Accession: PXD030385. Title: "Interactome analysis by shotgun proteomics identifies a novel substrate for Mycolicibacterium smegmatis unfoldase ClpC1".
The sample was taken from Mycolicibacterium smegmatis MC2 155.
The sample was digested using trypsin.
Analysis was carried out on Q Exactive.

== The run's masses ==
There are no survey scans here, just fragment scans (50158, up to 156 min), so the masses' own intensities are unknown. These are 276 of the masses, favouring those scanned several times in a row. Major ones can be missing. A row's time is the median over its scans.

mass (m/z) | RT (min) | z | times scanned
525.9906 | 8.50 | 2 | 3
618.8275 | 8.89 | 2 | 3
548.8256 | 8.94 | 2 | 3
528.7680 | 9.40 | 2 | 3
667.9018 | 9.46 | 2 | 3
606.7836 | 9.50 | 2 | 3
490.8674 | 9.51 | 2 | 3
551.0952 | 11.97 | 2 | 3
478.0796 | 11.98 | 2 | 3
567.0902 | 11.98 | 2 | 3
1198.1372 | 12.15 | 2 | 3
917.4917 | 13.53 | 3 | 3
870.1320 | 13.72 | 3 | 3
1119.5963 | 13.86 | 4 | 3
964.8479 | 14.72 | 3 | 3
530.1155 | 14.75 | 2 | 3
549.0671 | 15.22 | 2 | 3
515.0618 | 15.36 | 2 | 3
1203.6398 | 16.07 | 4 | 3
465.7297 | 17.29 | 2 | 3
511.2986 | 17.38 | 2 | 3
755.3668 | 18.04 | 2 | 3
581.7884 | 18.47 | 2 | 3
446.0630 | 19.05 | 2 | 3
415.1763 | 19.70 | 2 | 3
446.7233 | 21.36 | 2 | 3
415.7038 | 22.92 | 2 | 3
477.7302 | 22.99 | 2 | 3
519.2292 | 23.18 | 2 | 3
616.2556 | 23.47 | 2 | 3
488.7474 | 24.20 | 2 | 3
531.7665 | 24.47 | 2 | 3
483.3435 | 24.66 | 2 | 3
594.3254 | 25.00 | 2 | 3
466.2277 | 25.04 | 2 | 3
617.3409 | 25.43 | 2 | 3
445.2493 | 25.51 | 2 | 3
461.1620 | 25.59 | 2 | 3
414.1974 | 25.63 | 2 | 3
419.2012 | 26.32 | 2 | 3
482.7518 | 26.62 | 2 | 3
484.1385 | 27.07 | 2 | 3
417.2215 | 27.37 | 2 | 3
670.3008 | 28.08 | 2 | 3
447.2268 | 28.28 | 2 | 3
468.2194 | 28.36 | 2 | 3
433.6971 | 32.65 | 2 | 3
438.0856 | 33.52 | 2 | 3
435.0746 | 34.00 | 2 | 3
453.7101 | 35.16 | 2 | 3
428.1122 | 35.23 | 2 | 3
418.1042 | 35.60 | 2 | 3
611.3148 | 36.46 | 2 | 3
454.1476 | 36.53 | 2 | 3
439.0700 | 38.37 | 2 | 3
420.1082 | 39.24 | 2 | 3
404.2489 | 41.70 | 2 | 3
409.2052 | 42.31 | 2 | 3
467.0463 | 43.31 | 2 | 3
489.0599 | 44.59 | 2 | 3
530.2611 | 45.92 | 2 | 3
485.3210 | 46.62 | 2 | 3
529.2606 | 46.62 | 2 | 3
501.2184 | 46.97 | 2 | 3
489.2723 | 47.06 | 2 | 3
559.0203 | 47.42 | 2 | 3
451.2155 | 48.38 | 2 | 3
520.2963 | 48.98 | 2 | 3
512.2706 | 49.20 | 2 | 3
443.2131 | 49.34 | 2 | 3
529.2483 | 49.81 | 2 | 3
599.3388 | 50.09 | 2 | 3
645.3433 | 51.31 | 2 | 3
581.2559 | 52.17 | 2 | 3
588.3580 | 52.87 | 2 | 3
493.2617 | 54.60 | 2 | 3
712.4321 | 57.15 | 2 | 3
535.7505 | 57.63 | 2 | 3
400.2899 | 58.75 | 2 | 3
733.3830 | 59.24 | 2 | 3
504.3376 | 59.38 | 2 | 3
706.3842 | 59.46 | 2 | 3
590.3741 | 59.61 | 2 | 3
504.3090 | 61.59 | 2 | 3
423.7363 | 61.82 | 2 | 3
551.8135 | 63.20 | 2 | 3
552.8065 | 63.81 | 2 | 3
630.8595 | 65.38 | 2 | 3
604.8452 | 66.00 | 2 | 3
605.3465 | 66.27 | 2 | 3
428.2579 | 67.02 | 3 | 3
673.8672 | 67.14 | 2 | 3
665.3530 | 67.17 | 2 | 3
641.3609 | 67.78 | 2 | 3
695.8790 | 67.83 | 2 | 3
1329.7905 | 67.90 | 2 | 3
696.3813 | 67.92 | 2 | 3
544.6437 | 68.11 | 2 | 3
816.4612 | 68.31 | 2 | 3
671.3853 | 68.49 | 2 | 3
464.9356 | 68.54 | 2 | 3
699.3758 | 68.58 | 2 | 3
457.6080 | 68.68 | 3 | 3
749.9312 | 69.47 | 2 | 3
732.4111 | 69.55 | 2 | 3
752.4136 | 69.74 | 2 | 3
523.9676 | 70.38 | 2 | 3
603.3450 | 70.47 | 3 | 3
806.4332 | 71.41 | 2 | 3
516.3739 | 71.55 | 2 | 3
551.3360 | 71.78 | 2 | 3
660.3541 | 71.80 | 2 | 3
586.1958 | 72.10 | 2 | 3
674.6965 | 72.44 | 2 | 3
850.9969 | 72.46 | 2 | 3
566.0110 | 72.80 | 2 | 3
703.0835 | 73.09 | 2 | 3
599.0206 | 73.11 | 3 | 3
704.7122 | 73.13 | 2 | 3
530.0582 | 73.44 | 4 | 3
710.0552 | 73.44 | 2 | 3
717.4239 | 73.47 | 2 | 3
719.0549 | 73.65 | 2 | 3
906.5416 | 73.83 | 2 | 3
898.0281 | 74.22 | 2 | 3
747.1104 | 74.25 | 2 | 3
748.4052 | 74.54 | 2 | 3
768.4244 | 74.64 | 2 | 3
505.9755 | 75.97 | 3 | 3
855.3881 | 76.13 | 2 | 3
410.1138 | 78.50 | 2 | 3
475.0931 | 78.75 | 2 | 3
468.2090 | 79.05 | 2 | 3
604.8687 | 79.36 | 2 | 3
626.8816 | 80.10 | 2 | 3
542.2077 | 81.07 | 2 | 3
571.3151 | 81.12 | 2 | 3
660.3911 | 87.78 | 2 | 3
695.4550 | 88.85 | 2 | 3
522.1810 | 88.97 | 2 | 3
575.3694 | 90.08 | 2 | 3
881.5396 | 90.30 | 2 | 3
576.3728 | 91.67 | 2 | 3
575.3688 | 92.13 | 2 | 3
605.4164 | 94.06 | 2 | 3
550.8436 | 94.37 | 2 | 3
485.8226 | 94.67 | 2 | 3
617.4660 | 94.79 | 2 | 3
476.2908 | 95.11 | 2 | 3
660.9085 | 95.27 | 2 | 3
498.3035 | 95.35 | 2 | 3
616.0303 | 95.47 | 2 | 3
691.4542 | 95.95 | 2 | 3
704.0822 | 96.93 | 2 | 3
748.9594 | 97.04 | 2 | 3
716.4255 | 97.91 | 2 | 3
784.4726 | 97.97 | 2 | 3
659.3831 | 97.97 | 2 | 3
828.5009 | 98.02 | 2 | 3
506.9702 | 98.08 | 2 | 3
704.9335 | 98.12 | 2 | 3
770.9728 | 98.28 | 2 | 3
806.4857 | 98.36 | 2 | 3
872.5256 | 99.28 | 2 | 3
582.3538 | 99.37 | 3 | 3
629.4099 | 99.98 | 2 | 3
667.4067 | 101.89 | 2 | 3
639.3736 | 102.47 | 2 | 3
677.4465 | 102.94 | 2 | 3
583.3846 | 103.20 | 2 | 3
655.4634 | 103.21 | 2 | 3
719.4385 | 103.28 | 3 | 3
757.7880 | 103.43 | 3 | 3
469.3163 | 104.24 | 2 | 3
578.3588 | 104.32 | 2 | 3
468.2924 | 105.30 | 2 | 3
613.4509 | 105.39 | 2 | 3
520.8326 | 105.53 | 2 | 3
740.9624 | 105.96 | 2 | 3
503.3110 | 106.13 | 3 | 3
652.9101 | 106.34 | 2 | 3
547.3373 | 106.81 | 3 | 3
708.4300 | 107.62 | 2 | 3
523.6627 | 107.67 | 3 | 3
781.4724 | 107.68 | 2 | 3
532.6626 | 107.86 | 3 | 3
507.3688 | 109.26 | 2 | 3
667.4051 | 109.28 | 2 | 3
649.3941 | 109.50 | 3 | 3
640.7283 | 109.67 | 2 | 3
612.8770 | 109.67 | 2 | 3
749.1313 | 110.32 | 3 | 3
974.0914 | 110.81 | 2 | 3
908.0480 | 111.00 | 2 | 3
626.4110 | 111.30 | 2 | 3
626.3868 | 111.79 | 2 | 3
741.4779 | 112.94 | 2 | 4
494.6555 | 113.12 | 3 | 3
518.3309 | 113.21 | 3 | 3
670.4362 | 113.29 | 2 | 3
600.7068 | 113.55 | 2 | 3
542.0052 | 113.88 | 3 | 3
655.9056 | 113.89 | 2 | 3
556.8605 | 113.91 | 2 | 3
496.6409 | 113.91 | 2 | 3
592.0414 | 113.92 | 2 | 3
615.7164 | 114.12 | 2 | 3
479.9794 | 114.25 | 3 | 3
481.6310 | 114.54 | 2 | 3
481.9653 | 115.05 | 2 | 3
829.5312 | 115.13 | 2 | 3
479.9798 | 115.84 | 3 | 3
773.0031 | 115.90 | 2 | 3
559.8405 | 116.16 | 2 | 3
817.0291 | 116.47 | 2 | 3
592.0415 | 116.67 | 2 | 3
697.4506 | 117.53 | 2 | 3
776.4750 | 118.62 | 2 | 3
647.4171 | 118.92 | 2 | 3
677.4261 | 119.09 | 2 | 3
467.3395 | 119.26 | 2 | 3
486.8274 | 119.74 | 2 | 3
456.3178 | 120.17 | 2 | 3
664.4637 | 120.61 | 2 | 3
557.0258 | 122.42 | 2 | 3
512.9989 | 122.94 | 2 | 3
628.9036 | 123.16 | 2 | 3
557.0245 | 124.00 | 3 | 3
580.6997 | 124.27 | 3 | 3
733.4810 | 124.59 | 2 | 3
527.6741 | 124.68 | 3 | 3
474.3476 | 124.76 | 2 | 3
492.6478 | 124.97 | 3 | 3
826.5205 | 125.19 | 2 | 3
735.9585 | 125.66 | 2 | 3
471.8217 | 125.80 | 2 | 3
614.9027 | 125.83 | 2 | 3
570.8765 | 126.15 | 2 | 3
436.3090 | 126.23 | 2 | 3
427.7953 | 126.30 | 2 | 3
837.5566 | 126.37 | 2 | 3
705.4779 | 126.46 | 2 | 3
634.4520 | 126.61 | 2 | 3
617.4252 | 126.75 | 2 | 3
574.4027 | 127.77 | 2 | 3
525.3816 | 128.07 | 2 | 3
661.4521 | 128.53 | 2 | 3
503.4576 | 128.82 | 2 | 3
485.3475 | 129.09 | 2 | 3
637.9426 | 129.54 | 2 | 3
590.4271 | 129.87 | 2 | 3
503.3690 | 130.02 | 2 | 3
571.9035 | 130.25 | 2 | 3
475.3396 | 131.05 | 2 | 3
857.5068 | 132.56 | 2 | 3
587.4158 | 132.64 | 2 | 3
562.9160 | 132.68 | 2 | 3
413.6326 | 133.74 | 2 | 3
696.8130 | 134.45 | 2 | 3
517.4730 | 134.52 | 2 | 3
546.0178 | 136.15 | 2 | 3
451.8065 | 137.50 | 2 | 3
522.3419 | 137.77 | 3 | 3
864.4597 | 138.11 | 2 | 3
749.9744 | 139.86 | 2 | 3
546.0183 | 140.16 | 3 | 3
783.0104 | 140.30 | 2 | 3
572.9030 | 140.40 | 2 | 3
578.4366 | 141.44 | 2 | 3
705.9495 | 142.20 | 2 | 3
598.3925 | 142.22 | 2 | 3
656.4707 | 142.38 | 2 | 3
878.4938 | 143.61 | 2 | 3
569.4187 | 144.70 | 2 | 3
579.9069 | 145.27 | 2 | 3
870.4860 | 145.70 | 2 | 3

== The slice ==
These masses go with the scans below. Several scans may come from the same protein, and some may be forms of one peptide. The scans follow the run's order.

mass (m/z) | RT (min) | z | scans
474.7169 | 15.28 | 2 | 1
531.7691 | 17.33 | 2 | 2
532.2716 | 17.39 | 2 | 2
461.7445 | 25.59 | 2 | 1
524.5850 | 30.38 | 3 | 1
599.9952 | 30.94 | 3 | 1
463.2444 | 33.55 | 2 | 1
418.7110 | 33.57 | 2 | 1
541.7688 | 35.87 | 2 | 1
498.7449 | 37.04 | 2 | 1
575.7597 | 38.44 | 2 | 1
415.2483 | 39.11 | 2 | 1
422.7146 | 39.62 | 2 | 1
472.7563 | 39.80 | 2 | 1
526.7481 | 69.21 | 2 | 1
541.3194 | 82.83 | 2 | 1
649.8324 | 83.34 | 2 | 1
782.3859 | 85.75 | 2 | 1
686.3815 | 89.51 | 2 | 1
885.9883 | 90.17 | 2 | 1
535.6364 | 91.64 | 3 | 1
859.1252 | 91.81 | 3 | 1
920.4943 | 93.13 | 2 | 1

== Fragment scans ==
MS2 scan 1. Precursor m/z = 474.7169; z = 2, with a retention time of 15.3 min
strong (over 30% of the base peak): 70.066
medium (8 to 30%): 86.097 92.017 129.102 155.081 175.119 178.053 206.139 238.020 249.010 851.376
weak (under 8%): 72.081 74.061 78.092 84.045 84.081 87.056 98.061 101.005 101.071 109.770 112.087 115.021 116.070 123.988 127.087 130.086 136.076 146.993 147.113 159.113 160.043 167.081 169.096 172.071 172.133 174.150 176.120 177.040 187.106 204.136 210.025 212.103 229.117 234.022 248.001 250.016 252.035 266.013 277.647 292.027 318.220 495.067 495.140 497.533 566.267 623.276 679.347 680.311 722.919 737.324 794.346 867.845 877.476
Annotated peaks:
y1 +R	175.119
y5	566.267
y7 +GG	680.311
y8 +G	737.324
y9 +G	794.346
y10 +G	851.376
b2 +PG	155.081
b3 +G	212.103
a2	127.087
internal GN	172.071
Imm-P	70.066
Imm-N	87.056
Imm-R-NH3	112.087
Imm-Y	136.076
Likeliest peptide: PGGGGGGGNYR - 0.99
Source protein: Translation initiation factor IF-2 (infB, I7FJV9)

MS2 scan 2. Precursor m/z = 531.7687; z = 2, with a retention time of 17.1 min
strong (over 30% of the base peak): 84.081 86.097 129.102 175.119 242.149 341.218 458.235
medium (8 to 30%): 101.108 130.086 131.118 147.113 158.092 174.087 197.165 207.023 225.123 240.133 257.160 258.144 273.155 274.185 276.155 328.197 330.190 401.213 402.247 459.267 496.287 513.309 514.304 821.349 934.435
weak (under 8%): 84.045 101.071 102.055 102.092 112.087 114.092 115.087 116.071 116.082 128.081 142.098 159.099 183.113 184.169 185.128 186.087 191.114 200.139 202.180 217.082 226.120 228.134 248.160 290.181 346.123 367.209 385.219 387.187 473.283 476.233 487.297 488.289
Annotated peaks:
y1 +K	147.113
y2 +E	276.155
y4 +AE	476.233
y7 +SEE	821.349
y8 +L	934.435
y1-H2O	129.102
y1-NH3	130.086
y2-H2O	258.144
y3-H2O	387.187
a1	101.108
Imm-E-H2O	84.045
Imm-K-NH3	84.081
Imm-L/I	86.097
Imm-E	102.055
Likeliest peptide: KLSEEAEEK - 0.90
Source protein: ATP synthase subunit alpha (atpA, A0R202)

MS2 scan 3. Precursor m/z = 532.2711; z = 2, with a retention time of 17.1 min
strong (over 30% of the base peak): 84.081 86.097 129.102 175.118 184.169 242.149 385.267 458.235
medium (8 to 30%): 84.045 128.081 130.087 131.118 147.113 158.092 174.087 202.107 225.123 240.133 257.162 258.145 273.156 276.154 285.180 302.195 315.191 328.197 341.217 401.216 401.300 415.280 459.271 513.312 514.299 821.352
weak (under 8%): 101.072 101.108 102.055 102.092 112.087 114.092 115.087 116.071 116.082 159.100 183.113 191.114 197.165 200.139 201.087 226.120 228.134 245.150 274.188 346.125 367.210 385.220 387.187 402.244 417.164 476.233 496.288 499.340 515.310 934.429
Annotated peaks:
y1 +K	147.113
y2 +E	276.154
y4 +AE	476.233
y7 +SEE	821.352
y8 +L	934.429
y1-H2O	129.102
y1-NH3	130.087
y2-H2O	258.145
y3-H2O	387.187
a1	101.108
Imm-E-H2O	84.045
Imm-K-NH3	84.081
Imm-L/I	86.097
Imm-E	102.055
Likeliest peptide: KLSEEAEEK picked at isotope +1 - 0.90
Source protein: ATP synthase subunit alpha (atpA, A0R202)

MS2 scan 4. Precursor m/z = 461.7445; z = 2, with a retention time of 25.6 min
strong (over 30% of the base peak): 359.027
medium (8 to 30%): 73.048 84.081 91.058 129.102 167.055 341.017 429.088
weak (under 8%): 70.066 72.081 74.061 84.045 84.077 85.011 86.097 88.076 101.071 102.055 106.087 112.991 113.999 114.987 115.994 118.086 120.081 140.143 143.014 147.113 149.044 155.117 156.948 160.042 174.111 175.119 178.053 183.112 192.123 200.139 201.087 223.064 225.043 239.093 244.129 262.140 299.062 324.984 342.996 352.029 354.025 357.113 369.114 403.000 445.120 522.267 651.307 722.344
Annotated peaks:
y1 +R	175.119
y4 +FAE	522.267
y5 +E	651.307
y6 +A	722.344
b2 +AK	200.139
b2-NH3	183.112
Imm-E-H2O	84.045
Imm-K-NH3	84.081
Imm-E	102.055
Imm-F	120.081
Likeliest peptide: AKAEFAER picked at isotope +1 - 0.65
Source protein: Dihydrolipoamide acetyltransferase component of pyruvate dehydrogenase complex (sucB, I7GD73), if the peptide is right

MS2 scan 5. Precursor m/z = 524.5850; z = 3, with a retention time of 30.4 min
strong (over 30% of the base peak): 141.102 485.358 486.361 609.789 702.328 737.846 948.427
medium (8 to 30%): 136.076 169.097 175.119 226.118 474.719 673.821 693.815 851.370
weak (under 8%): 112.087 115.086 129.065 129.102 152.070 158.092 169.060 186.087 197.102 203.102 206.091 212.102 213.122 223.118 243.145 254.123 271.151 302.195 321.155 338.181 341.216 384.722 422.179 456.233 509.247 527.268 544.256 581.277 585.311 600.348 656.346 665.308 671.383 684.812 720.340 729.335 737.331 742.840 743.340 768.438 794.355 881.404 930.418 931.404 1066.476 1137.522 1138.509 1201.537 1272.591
Against scan 1, this peptide measures about 623.31 Da heavier. Recurring here: scan 1's y1, y8, y9 and y10.
Annotated peaks:
y1 +R	175.119
y2 +Y	338.181
y4 +GN	509.247
y8	737.331
y9 +G	794.355
y10 +G	851.370
y11 +P	948.427
y11^2+	474.719
y13^2+ +GR	581.277
y14^2+ +G	609.789
y15^2+ +Q	673.821
y16^2+ +G	702.328
y17^2+ +A	737.846
b2 +PA	169.097
b3 +G	226.118
y1-NH3	158.092
y2-NH3	321.155
y11-NH3	931.404
y12-NH3^2+	544.256
y14-NH3	1201.537
y15-NH3^2+	665.308
y16-NH3^2+	693.815
y17-NH3^2+	729.335
a2	141.102
internal AG	129.065
internal GQ	186.087
internal PGG	212.102
internal GGR	271.151
Imm-R-NH3	112.087
Imm-Y	136.076
Likeliest peptide: PAGQGGRPGGGGGGGNYR - 0.99
Source protein: Translation initiation factor IF-2 (infB, I7FJV9)

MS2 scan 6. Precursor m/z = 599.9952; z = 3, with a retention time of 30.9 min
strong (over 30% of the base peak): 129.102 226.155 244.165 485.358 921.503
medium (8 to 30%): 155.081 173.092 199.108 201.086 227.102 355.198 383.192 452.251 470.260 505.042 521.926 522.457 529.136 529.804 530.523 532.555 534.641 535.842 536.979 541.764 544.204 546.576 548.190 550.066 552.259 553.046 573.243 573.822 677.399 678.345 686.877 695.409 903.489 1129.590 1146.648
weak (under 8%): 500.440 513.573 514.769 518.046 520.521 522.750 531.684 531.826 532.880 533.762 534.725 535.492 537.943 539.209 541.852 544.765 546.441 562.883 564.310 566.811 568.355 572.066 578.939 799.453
Annotated peaks:
y2 +PK	244.165
y4 +PE	470.260
y6 +PK	695.409
y8 +PE	921.503
y10 +PK	1146.648
y10^2+	573.822
y12^2+ +PE	686.877
y14^2+ +PK	799.453
b2 +AE	201.086
y1-H2O	129.102
y2-H2O	226.155
y3-H2O	355.198
y4-H2O	452.251
y6-H2O	677.399
y8-H2O	903.489
a2	173.092
internal PEPKPE	678.345
Likeliest peptide: AEPKPEPKPEPKPEPK - 0.90
Source protein: Dihydrolipoamide acetyltransferase component of pyruvate dehydrogenase complex (sucB, I7GD73)

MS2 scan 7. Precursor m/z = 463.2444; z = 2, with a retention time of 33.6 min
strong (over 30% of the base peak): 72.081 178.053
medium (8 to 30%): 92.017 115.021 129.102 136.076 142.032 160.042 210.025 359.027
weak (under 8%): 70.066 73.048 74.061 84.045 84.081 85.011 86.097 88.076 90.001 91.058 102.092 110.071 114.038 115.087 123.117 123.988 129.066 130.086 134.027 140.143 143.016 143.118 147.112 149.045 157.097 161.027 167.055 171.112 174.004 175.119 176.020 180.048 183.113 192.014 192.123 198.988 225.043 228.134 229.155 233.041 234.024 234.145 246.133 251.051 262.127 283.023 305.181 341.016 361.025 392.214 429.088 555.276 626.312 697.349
Annotated peaks:
y1 +K	147.112
y2 +S	234.145
y3 +A	305.181
y4 +S	392.214
y5 +Y	555.276
y6 +A	626.312
y7 +A	697.349
b2 +AG	129.066
b3 +V	228.134
y1-H2O	129.102
y1-NH3	130.086
Imm-V	72.081
Imm-K-NH3	84.081
Imm-Y	136.076
Likeliest peptide: AGVAAYSASK picked at isotope +1 - 0.99
Source protein: Clavaldehyde dehydrogenase (MSMEG_4742, A0R1G3)

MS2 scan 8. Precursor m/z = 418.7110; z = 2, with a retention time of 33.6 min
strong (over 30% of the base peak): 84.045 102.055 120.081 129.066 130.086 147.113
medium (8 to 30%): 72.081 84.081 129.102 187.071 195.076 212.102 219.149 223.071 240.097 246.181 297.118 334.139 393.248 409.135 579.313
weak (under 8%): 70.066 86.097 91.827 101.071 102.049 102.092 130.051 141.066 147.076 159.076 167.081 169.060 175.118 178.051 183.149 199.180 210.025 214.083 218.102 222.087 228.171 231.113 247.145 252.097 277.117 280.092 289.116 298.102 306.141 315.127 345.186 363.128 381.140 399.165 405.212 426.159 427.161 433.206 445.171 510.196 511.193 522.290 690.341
Annotated peaks:
y1 +K	147.113
y2 +V	246.181
y3 +F	393.248
y4 +E	522.290
y5 +G	579.313
b3 +EQG	315.127
y1-H2O	129.102
y1-NH3	130.086
y2-H2O	228.171
y6-NH3	690.341
y6-H2O^2+	345.186
b2-H2O	240.097
b3-H2O	297.118
b3-NH3	298.102
b4-H2O	426.159
a1	102.055
internal GE-CO	159.076
internal GE-H2O	169.060
internal GE	187.071
internal FV-CO	219.149
internal FV	247.145
internal EF	277.117
internal GEF	334.139
internal GEFV	433.206
Imm-V	72.081
Imm-E-H2O	84.045
Imm-K-NH3	84.081
Imm-Q	101.071
Imm-F	120.081
Likeliest peptide: EQGEFVK - 0.98
Source protein: Translation initiation factor IF-2 (infB, I7FJV9)

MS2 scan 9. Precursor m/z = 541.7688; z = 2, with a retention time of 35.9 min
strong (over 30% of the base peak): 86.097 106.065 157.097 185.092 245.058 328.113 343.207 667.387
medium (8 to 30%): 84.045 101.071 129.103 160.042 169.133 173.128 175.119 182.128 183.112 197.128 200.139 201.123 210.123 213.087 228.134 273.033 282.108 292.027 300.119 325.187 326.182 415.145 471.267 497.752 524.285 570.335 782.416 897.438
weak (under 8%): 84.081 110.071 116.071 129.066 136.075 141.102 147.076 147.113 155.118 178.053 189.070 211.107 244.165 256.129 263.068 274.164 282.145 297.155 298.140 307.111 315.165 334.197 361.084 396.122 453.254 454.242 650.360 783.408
Annotated peaks:
y1 +R	175.119
y3 +PA	343.207
y4 +Q	471.267
y5 +V	570.335
y6 +P	667.387
y6^2+	334.197
y7 +D	782.416
y8 +D	897.438
y9^2+ +P	497.752
b2 +SP	185.092
b3 +D	300.119
b4 +D	415.145
y3-NH3	326.182
y4-H2O	453.254
y4-NH3	454.242
y6-NH3	650.360
b3-H2O	282.108
a2	157.097
internal PV-CO	169.133
internal PV	197.128
internal VQ-CO	200.139
internal PD	213.087
internal VQ	228.134
internal QPA	297.155
internal PVQ	325.187
internal PDD	328.113
Imm-Q-NH3	84.045
Imm-Q	101.071
Likeliest peptide: SPDDPVQPAR picked at isotope +1 - 0.99
Source protein: D-amino acid dehydrogenase (MSMEI_6126, I7GFL7)

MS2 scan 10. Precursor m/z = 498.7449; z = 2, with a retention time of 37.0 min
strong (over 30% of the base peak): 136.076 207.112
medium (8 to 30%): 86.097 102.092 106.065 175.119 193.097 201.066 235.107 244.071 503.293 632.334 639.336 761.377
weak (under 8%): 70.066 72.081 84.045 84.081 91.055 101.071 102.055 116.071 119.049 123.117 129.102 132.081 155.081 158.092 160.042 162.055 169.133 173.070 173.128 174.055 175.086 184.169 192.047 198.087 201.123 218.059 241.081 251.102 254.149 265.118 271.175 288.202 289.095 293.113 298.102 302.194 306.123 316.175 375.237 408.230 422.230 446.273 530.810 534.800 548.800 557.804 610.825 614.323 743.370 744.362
Annotated peaks:
y1 +R	175.119
y2 +I	288.202
y3 +S	375.237
y4 +A	446.273
y5 +G	503.293
y6 +E	632.334
y7 +E	761.377
b2 +AY	235.107
y1-NH3	158.092
y2-NH3	271.175
y6-H2O	614.323
y7-H2O	743.370
a2	207.112
internal SI-CO	173.128
internal SI	201.123
internal YE-CO	265.118
internal YE	293.113
Imm-E-H2O	84.045
Imm-L/I	86.097
Imm-E	102.055
Imm-Y	136.076
Likeliest peptide: AYEEGASIR picked at isotope +1 - 0.99
Source protein: Conserved domain protein (MSMEG_3141, A0QX18)

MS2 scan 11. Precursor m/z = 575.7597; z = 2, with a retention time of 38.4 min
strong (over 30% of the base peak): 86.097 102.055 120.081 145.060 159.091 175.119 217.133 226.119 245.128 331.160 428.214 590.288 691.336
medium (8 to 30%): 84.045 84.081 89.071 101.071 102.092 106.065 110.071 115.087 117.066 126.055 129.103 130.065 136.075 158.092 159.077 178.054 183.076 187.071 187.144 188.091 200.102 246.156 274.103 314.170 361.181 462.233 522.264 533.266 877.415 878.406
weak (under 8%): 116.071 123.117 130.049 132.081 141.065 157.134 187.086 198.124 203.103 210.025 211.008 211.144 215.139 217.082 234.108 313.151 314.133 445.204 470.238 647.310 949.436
Annotated peaks:
y1 +R	175.119
y3 +GE	361.181
y4 +T	462.233
y5 +A	533.266
y6 +G	590.288
y7 +T	691.336
y8 +W	877.415
b2 +SG	145.060
b3 +E	274.103
y1-NH3	158.092
y4-NH3	445.204
a2	117.066
internal TGAT	331.160
Imm-E-H2O	84.045
Imm-E	102.055
Imm-W	159.091
Likeliest peptide: SGEWTGATGER - 0.99
Source protein: Glucose-6-phosphate isomerase (pgi, A0R3N9)

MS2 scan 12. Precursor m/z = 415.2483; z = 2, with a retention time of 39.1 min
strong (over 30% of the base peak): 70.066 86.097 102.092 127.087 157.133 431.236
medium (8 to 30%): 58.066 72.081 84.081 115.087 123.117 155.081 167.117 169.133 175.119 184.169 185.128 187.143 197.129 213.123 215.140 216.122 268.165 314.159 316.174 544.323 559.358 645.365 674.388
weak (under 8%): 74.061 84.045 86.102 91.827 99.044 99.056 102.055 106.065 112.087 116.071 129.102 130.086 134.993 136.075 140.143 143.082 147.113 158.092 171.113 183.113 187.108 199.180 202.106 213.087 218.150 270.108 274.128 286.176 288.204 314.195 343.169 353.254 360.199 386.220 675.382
Annotated peaks:
y1 +R	175.119
y3 +AN	360.199
y4 +A	431.236
y4^2+	216.122
y5 +L	544.323
y6 +T	645.365
b2 +AL	185.128
b3 +T	286.176
y1-NH3	158.092
y3-NH3	343.169
b2-H2O	167.117
b3-H2O	268.165
a2	157.133
Imm-T	74.061
Imm-L/I	86.097
Imm-R-NH3	112.087
Likeliest peptide: ALTLAANR - 0.95
Source protein: ATP synthase gamma chain (atpG, A0R201)

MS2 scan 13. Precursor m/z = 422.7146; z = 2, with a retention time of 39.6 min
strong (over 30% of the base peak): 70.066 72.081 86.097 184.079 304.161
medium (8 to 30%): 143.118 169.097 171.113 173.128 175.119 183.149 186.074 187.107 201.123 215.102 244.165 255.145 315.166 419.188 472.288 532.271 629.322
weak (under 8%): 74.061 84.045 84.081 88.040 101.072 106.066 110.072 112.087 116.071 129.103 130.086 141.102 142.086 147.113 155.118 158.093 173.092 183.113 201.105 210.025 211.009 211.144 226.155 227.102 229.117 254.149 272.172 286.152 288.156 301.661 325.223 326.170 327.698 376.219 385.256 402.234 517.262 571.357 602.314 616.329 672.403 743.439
Annotated peaks:
y1 +R	175.119
y2 +E	304.161
y3 +D	419.188
y4 +L	532.271
y5 +P	629.322
y5^2+	315.166
b2 +VD	215.102
y1-NH3	158.093
y2-H2O	286.152
a2	187.107
internal PL-CO	183.149
internal LD-CO	201.123
internal PL	211.144
internal LD	229.117
internal DPL	326.170
Imm-P	70.066
Imm-V	72.081
Imm-E-H2O	84.045
Imm-L/I	86.097
Imm-D	88.040
Imm-R-NH3	112.087
Likeliest peptide: VDPLDER picked at isotope +1 - 0.98
Source protein: Probable acetyl-CoA acetyltransferase (MSMEG_1896, A0QTM4)

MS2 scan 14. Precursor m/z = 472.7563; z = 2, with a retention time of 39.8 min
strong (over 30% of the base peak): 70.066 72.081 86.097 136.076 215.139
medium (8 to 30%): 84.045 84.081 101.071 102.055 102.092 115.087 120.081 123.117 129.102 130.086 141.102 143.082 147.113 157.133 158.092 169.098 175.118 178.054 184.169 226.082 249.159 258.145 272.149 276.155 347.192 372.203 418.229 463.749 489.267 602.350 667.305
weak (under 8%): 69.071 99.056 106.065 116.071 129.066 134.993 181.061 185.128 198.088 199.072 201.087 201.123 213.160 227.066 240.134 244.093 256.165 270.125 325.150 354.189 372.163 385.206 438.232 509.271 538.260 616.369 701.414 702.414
Annotated peaks:
y1 +K	147.113
y2 +E	276.155
y3 +A	347.192
y4 +A	418.229
y5 +A	489.267
y6 +L	602.350
y7 +V	701.414
b2 +QD	244.093
y1-H2O	129.102
y1-NH3	130.086
y2-H2O	258.145
b2-H2O	226.082
b2-NH3	227.066
b3-H2O	325.150
b4-H2O	438.232
b5-H2O	509.271
a1	101.071
prec-H2O^2+	463.749
internal LAA	256.165
Imm-V	72.081
Imm-E-H2O	84.045
Imm-K-NH3	84.081
Imm-L/I	86.097
Imm-E	102.055
Likeliest peptide: QDVLAAAEK - 0.99
Source protein: Dihydrolipoamide acetyltransferase component of pyruvate dehydrogenase complex (sucB, I7GD73)

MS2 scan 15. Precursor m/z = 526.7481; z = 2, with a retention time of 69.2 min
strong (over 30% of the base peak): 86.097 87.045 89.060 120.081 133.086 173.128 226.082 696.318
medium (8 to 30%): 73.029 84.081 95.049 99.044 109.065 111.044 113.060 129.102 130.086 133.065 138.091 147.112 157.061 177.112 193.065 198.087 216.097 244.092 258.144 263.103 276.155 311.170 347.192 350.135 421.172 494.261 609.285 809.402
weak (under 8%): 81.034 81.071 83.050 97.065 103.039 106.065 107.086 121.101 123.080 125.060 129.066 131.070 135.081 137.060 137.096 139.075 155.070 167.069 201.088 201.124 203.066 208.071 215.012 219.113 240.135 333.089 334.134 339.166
Annotated peaks:
y1 +K	147.112
y2 +E	276.155
y3 +A	347.192
y4 +F	494.261
y5 +D	609.285
y6 +S	696.318
y7 +L	809.402
b2 +[Formyl]-GA	157.061
b3 +S	244.092
y1-H2O	129.102
y1-NH3	130.086
y2-H2O	258.144
b3-H2O	226.082
b4-H2O	339.166
a2	129.066
a3	216.097
internal SDF	350.135
internal SDFA	421.172
Imm-K-NH3	84.081
Imm-L/I	86.097
Imm-F	120.081
Likeliest peptide: [Formyl]-GASLSDFAEK - 0.85
Source protein: Translation initiation factor IF-2 (infB, I7FJV9)

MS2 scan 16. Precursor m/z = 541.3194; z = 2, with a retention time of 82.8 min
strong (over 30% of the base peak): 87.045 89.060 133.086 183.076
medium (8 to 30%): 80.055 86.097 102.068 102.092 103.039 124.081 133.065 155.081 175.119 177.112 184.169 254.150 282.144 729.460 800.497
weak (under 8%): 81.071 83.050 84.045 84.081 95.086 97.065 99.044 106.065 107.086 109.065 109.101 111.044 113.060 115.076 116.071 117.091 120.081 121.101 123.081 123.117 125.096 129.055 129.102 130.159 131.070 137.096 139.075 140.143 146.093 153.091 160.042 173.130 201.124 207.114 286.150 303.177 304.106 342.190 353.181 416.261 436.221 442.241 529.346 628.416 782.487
Annotated peaks:
y1 +R	175.119
y2 +Q	303.177
y3 +I	416.261
y4 +L	529.346
y5 +V	628.416
y6 +T	729.460
y7 +A	800.497
b2 +[Formyl]-GP	183.076
b3 +V	282.144
b4 +A	353.181
y2-NH3	286.150
y7-H2O	782.487
b5-H2O	436.221
a2	155.081
a3	254.150
Imm-Q-NH3	84.045
Imm-L/I	86.097
Likeliest peptide: [Formyl]-GPVATVLIQR - 0.85
Source protein: Translation initiation factor IF-2 (infB, I7FJV9)

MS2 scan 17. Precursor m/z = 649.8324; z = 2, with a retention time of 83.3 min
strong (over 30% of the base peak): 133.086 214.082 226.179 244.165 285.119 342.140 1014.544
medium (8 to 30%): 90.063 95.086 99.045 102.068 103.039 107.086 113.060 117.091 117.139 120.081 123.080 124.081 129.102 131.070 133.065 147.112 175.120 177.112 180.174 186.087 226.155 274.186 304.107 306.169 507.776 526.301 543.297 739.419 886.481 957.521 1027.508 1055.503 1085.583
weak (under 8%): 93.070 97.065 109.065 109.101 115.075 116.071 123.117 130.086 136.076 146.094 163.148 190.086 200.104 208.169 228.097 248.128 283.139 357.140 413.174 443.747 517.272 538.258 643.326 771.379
Annotated peaks:
y1 +K	147.112
y2 +P	244.165
y6	526.301
y8 +GR	739.419
y9 +F	886.481
y9^2+	443.747
y10 +A	957.521
y11 +G	1014.544
y11^2+	507.776
y12 +A	1085.583
y12^2+	543.297
b3 +[Formyl]-GGA	214.082
b4 +A	285.119
b5 +G	342.140
b6 +A	413.174
b13	1055.503
y1-H2O	129.102
y1-NH3	130.086
y2-H2O	226.155
a3	186.087
a13	1027.508
internal GAA	200.104
internal PGGA	283.139
Imm-F	120.081
Likeliest peptide: [Formyl]-GGAAGAFGRPGGAPK - 0.90
Source protein: Translation initiation factor IF-2 (infB, I7FJV9)

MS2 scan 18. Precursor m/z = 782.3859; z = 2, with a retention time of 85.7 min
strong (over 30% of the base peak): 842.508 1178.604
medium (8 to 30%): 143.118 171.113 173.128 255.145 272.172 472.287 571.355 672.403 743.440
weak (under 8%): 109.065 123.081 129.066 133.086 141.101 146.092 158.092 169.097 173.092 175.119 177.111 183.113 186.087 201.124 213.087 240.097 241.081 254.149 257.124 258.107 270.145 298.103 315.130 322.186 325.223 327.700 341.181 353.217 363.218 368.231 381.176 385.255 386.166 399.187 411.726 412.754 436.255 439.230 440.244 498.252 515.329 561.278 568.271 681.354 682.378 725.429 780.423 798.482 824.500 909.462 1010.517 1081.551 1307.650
Annotated peaks:
y1 +R	175.119
y3 +YT	439.230
y4 +E	568.271
y5 +L	681.354
y6 +V	780.423
y7 +E	909.462
y8 +T	1010.517
y9 +A	1081.551
y10 +P	1178.604
y11 +E	1307.650
b2 +AG	129.066
b3 +Q	257.124
b4 +E	386.166
y1-NH3	158.092
b3-NH3	240.097
internal PAT	270.145
internal GQE	315.130
internal EPAT	399.187
internal PATEV	498.252
Likeliest peptide: AGQEPATEVLEYTR - 0.99
Source protein: GntR-family transcriptional regulator (MSMEI_4541, I7FHZ3)

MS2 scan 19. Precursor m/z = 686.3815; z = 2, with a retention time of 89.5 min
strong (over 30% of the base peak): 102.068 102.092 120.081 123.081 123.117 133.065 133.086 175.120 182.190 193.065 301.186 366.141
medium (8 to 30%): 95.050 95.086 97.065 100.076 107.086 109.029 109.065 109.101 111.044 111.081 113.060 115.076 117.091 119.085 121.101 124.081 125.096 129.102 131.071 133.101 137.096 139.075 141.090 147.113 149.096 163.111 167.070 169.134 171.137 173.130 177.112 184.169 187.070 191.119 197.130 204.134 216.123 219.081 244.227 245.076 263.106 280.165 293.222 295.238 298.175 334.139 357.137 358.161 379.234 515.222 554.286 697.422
Annotated peaks:
y1 +K	147.113
y2 +G	204.134
y3 +P	301.186
y7	697.422
b3 +FAD	334.139
y1-H2O	129.102
a2	191.119
Imm-F	120.081
Likeliest peptide: FADELVPVTVPGK - 0.35
Source protein: Probable acetyl-CoA acetyltransferase (MSMEG_1896, A0QTM4), if the peptide is right

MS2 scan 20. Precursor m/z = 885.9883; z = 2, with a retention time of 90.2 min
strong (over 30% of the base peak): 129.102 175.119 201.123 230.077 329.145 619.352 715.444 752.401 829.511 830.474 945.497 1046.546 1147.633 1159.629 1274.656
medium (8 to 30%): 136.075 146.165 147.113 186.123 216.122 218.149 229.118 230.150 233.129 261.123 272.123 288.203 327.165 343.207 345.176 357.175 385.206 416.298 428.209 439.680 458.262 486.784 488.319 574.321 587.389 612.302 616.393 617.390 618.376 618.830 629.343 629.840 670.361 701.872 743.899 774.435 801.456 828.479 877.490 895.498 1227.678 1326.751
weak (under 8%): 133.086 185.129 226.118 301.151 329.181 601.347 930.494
Annotated peaks:
y1 +R	175.119
y15^2+	828.479
b2 +DN	230.077
b3 +V	329.145
b4 +V	428.209
y7-NH3	801.456
y11-NH3	1227.678
y12-NH3	1326.751
a3	301.151
Likeliest peptide: DNVVVAQNLTVSSLRR - 0.90
Source protein: Translation initiation factor IF-2 (infB, I7FJV9)

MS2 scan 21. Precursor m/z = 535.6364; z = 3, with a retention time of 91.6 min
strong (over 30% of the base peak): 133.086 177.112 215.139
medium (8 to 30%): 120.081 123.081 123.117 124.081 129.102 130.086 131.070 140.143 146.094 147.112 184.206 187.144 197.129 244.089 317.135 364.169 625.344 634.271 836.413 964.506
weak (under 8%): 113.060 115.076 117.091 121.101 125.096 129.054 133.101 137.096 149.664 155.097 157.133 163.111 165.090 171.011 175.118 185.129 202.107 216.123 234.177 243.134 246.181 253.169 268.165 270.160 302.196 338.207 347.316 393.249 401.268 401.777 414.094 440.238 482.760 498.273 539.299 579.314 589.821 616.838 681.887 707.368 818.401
Against scan 8, the neutral mass is about 768.48 Da heavier. Shared peaks include that scan's y1, y2, y3 and y5.
Annotated peaks:
y1 +K	147.112
y2 +V	246.181
y3 +F	393.249
y3^2+	197.129
y5 +GE	579.314
y6 +Q	707.368
y7 +E	836.413
y8 +K	964.506
y8^2+	482.760
y9^2+ +L	539.299
y10^2+ +T	589.821
y11^2+ +A	625.344
y12^2+ +L	681.887
b2 +EL	243.134
y1-H2O	129.102
y1-NH3	130.086
y7-H2O	818.401
y11-NH3^2+	616.838
b3-H2O	338.207
a2	215.139
Imm-F	120.081
Likeliest peptide: ELLATLKEQGEFVK - 0.99
Source protein: Translation initiation factor IF-2 (infB, I7FJV9)

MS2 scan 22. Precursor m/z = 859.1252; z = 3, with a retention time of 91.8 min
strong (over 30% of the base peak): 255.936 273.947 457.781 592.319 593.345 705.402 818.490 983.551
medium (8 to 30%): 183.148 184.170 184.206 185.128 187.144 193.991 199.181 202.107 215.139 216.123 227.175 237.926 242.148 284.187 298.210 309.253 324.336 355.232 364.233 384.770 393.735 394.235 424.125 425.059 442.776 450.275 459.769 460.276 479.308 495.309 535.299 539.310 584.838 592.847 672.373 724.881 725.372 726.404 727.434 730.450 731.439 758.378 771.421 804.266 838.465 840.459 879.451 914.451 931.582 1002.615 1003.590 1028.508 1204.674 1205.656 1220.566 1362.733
Annotated peaks:
y4	535.299
y5 +G	592.319
y6 +I	705.402
y7 +I	818.490
y8 +I	931.582
y9 +A	1002.615
y11 +SD	1204.674
y13 +SA	1362.733
b10	914.451
b11 +N	1028.508
y8-NH3^2+	457.781
Likeliest peptide: GVGGVTETNVNLASASDAIIIGFNVR picked at isotope +1 - 0.90
Source protein: Translation initiation factor IF-2 (infB, I7FJV9)

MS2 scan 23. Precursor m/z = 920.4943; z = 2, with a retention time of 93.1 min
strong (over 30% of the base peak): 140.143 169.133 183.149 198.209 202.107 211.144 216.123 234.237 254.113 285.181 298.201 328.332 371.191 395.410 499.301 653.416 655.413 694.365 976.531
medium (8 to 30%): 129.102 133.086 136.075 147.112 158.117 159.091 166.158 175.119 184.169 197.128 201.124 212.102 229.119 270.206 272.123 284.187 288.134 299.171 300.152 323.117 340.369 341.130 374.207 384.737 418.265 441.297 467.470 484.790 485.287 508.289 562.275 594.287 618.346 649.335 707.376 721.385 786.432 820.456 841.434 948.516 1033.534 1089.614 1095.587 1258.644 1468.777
Annotated peaks:
y1 +K	147.112
y6	721.385
y7 +V	820.456
y8 +Q	948.516
y9 +F	1095.587
y10 +Y	1258.644
y12 +PL	1468.777
b3 +SSP	272.123
b4 +V	371.191
y1-H2O	129.102
b3-H2O	254.113
Imm-Y	136.075
Likeliest peptide: SSPVPLYFQVAQVFEK picked at isotope +1 - 0.90
Source protein: GntR-family transcriptional regulator (MSMEI_4541, I7FHZ3)

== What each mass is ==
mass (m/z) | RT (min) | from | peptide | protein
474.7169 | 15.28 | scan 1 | PGGGGGGGNYR | infB
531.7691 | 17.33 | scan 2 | KLSEEAEEK | atpA
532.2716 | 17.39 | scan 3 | KLSEEAEEK picked at isotope +1 | atpA
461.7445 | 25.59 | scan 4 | AKAEFAER picked at isotope +1 (uncertain) | sucB, if the peptide is right
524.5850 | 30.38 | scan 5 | PAGQGGRPGGGGGGGNYR | infB
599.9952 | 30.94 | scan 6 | AEPKPEPKPEPKPEPK | sucB
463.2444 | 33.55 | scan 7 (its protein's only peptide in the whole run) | AGVAAYSASK picked at isotope +1 | Clavaldehyde dehydrogenase (A0R1G3) (rests on one peptide)
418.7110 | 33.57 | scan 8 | EQGEFVK | infB
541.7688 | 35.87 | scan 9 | SPDDPVQPAR picked at isotope +1 | D-amino acid dehydrogenase (I7GFL7)
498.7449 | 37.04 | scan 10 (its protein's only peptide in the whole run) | AYEEGASIR picked at isotope +1 | Conserved domain protein (A0QX18) (rests on one peptide)
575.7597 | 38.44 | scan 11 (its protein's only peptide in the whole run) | SGEWTGATGER | pgi (rests on one peptide)
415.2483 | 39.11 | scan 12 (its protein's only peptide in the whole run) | ALTLAANR | atpG (rests on one peptide)
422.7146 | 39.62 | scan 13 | VDPLDER picked at isotope +1 | Probable acetyl-CoA acetyltransferase (A0QTM4)
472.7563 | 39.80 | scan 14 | QDVLAAAEK | sucB
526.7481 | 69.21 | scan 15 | [Formyl]-GASLSDFAEK | infB
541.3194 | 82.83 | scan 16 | [Formyl]-GPVATVLIQR | infB
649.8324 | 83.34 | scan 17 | [Formyl]-GGAAGAFGRPGGAPK | infB
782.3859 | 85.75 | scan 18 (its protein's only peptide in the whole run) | AGQEPATEVLEYTR | GntR-family transcriptional regulator (I7FHZ3) (rests on one peptide)
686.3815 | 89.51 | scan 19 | FADELVPVTVPGK (only a guess) | Probable acetyl-CoA acetyltransferase (A0QTM4), if the peptide is right
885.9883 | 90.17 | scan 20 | DNVVVAQNLTVSSLRR | infB
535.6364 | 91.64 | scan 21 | ELLATLKEQGEFVK | infB
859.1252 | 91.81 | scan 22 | GVGGVTETNVNLASASDAIIIGFNVR picked at isotope +1 | infB
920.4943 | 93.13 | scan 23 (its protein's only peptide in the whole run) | SSPVPLYFQVAQVFEK picked at isotope +1 | GntR-family transcriptional regulator (I7FHZ3) (rests on one peptide)

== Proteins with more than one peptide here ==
- Scans 1, 5, 8, 15, 16, 17, 20, 21 and 22: 9 peptides of Translation initiation factor IF-2 (infB, I7FJV9). These scans cover residues 20-33, 248-265, 295-309, 348-357, 625-634, 770-795 and 879-894 of its 934 residues.
- Scans 6 and 14: 2 peptides of Dihydrolipoamide acetyltransferase component of pyruvate dehydrogenase complex (sucB, I7GD73). These scans cover residues 228-243 and 304-312 of its 585 residues. Scan 4 may belong here too.
- Scans 18 and 23: 2 peptides of GntR-family transcriptional regulator (MSMEI_4541, I7FHZ3). These scans cover residues 12-27 and 101-114 of its 245 residues.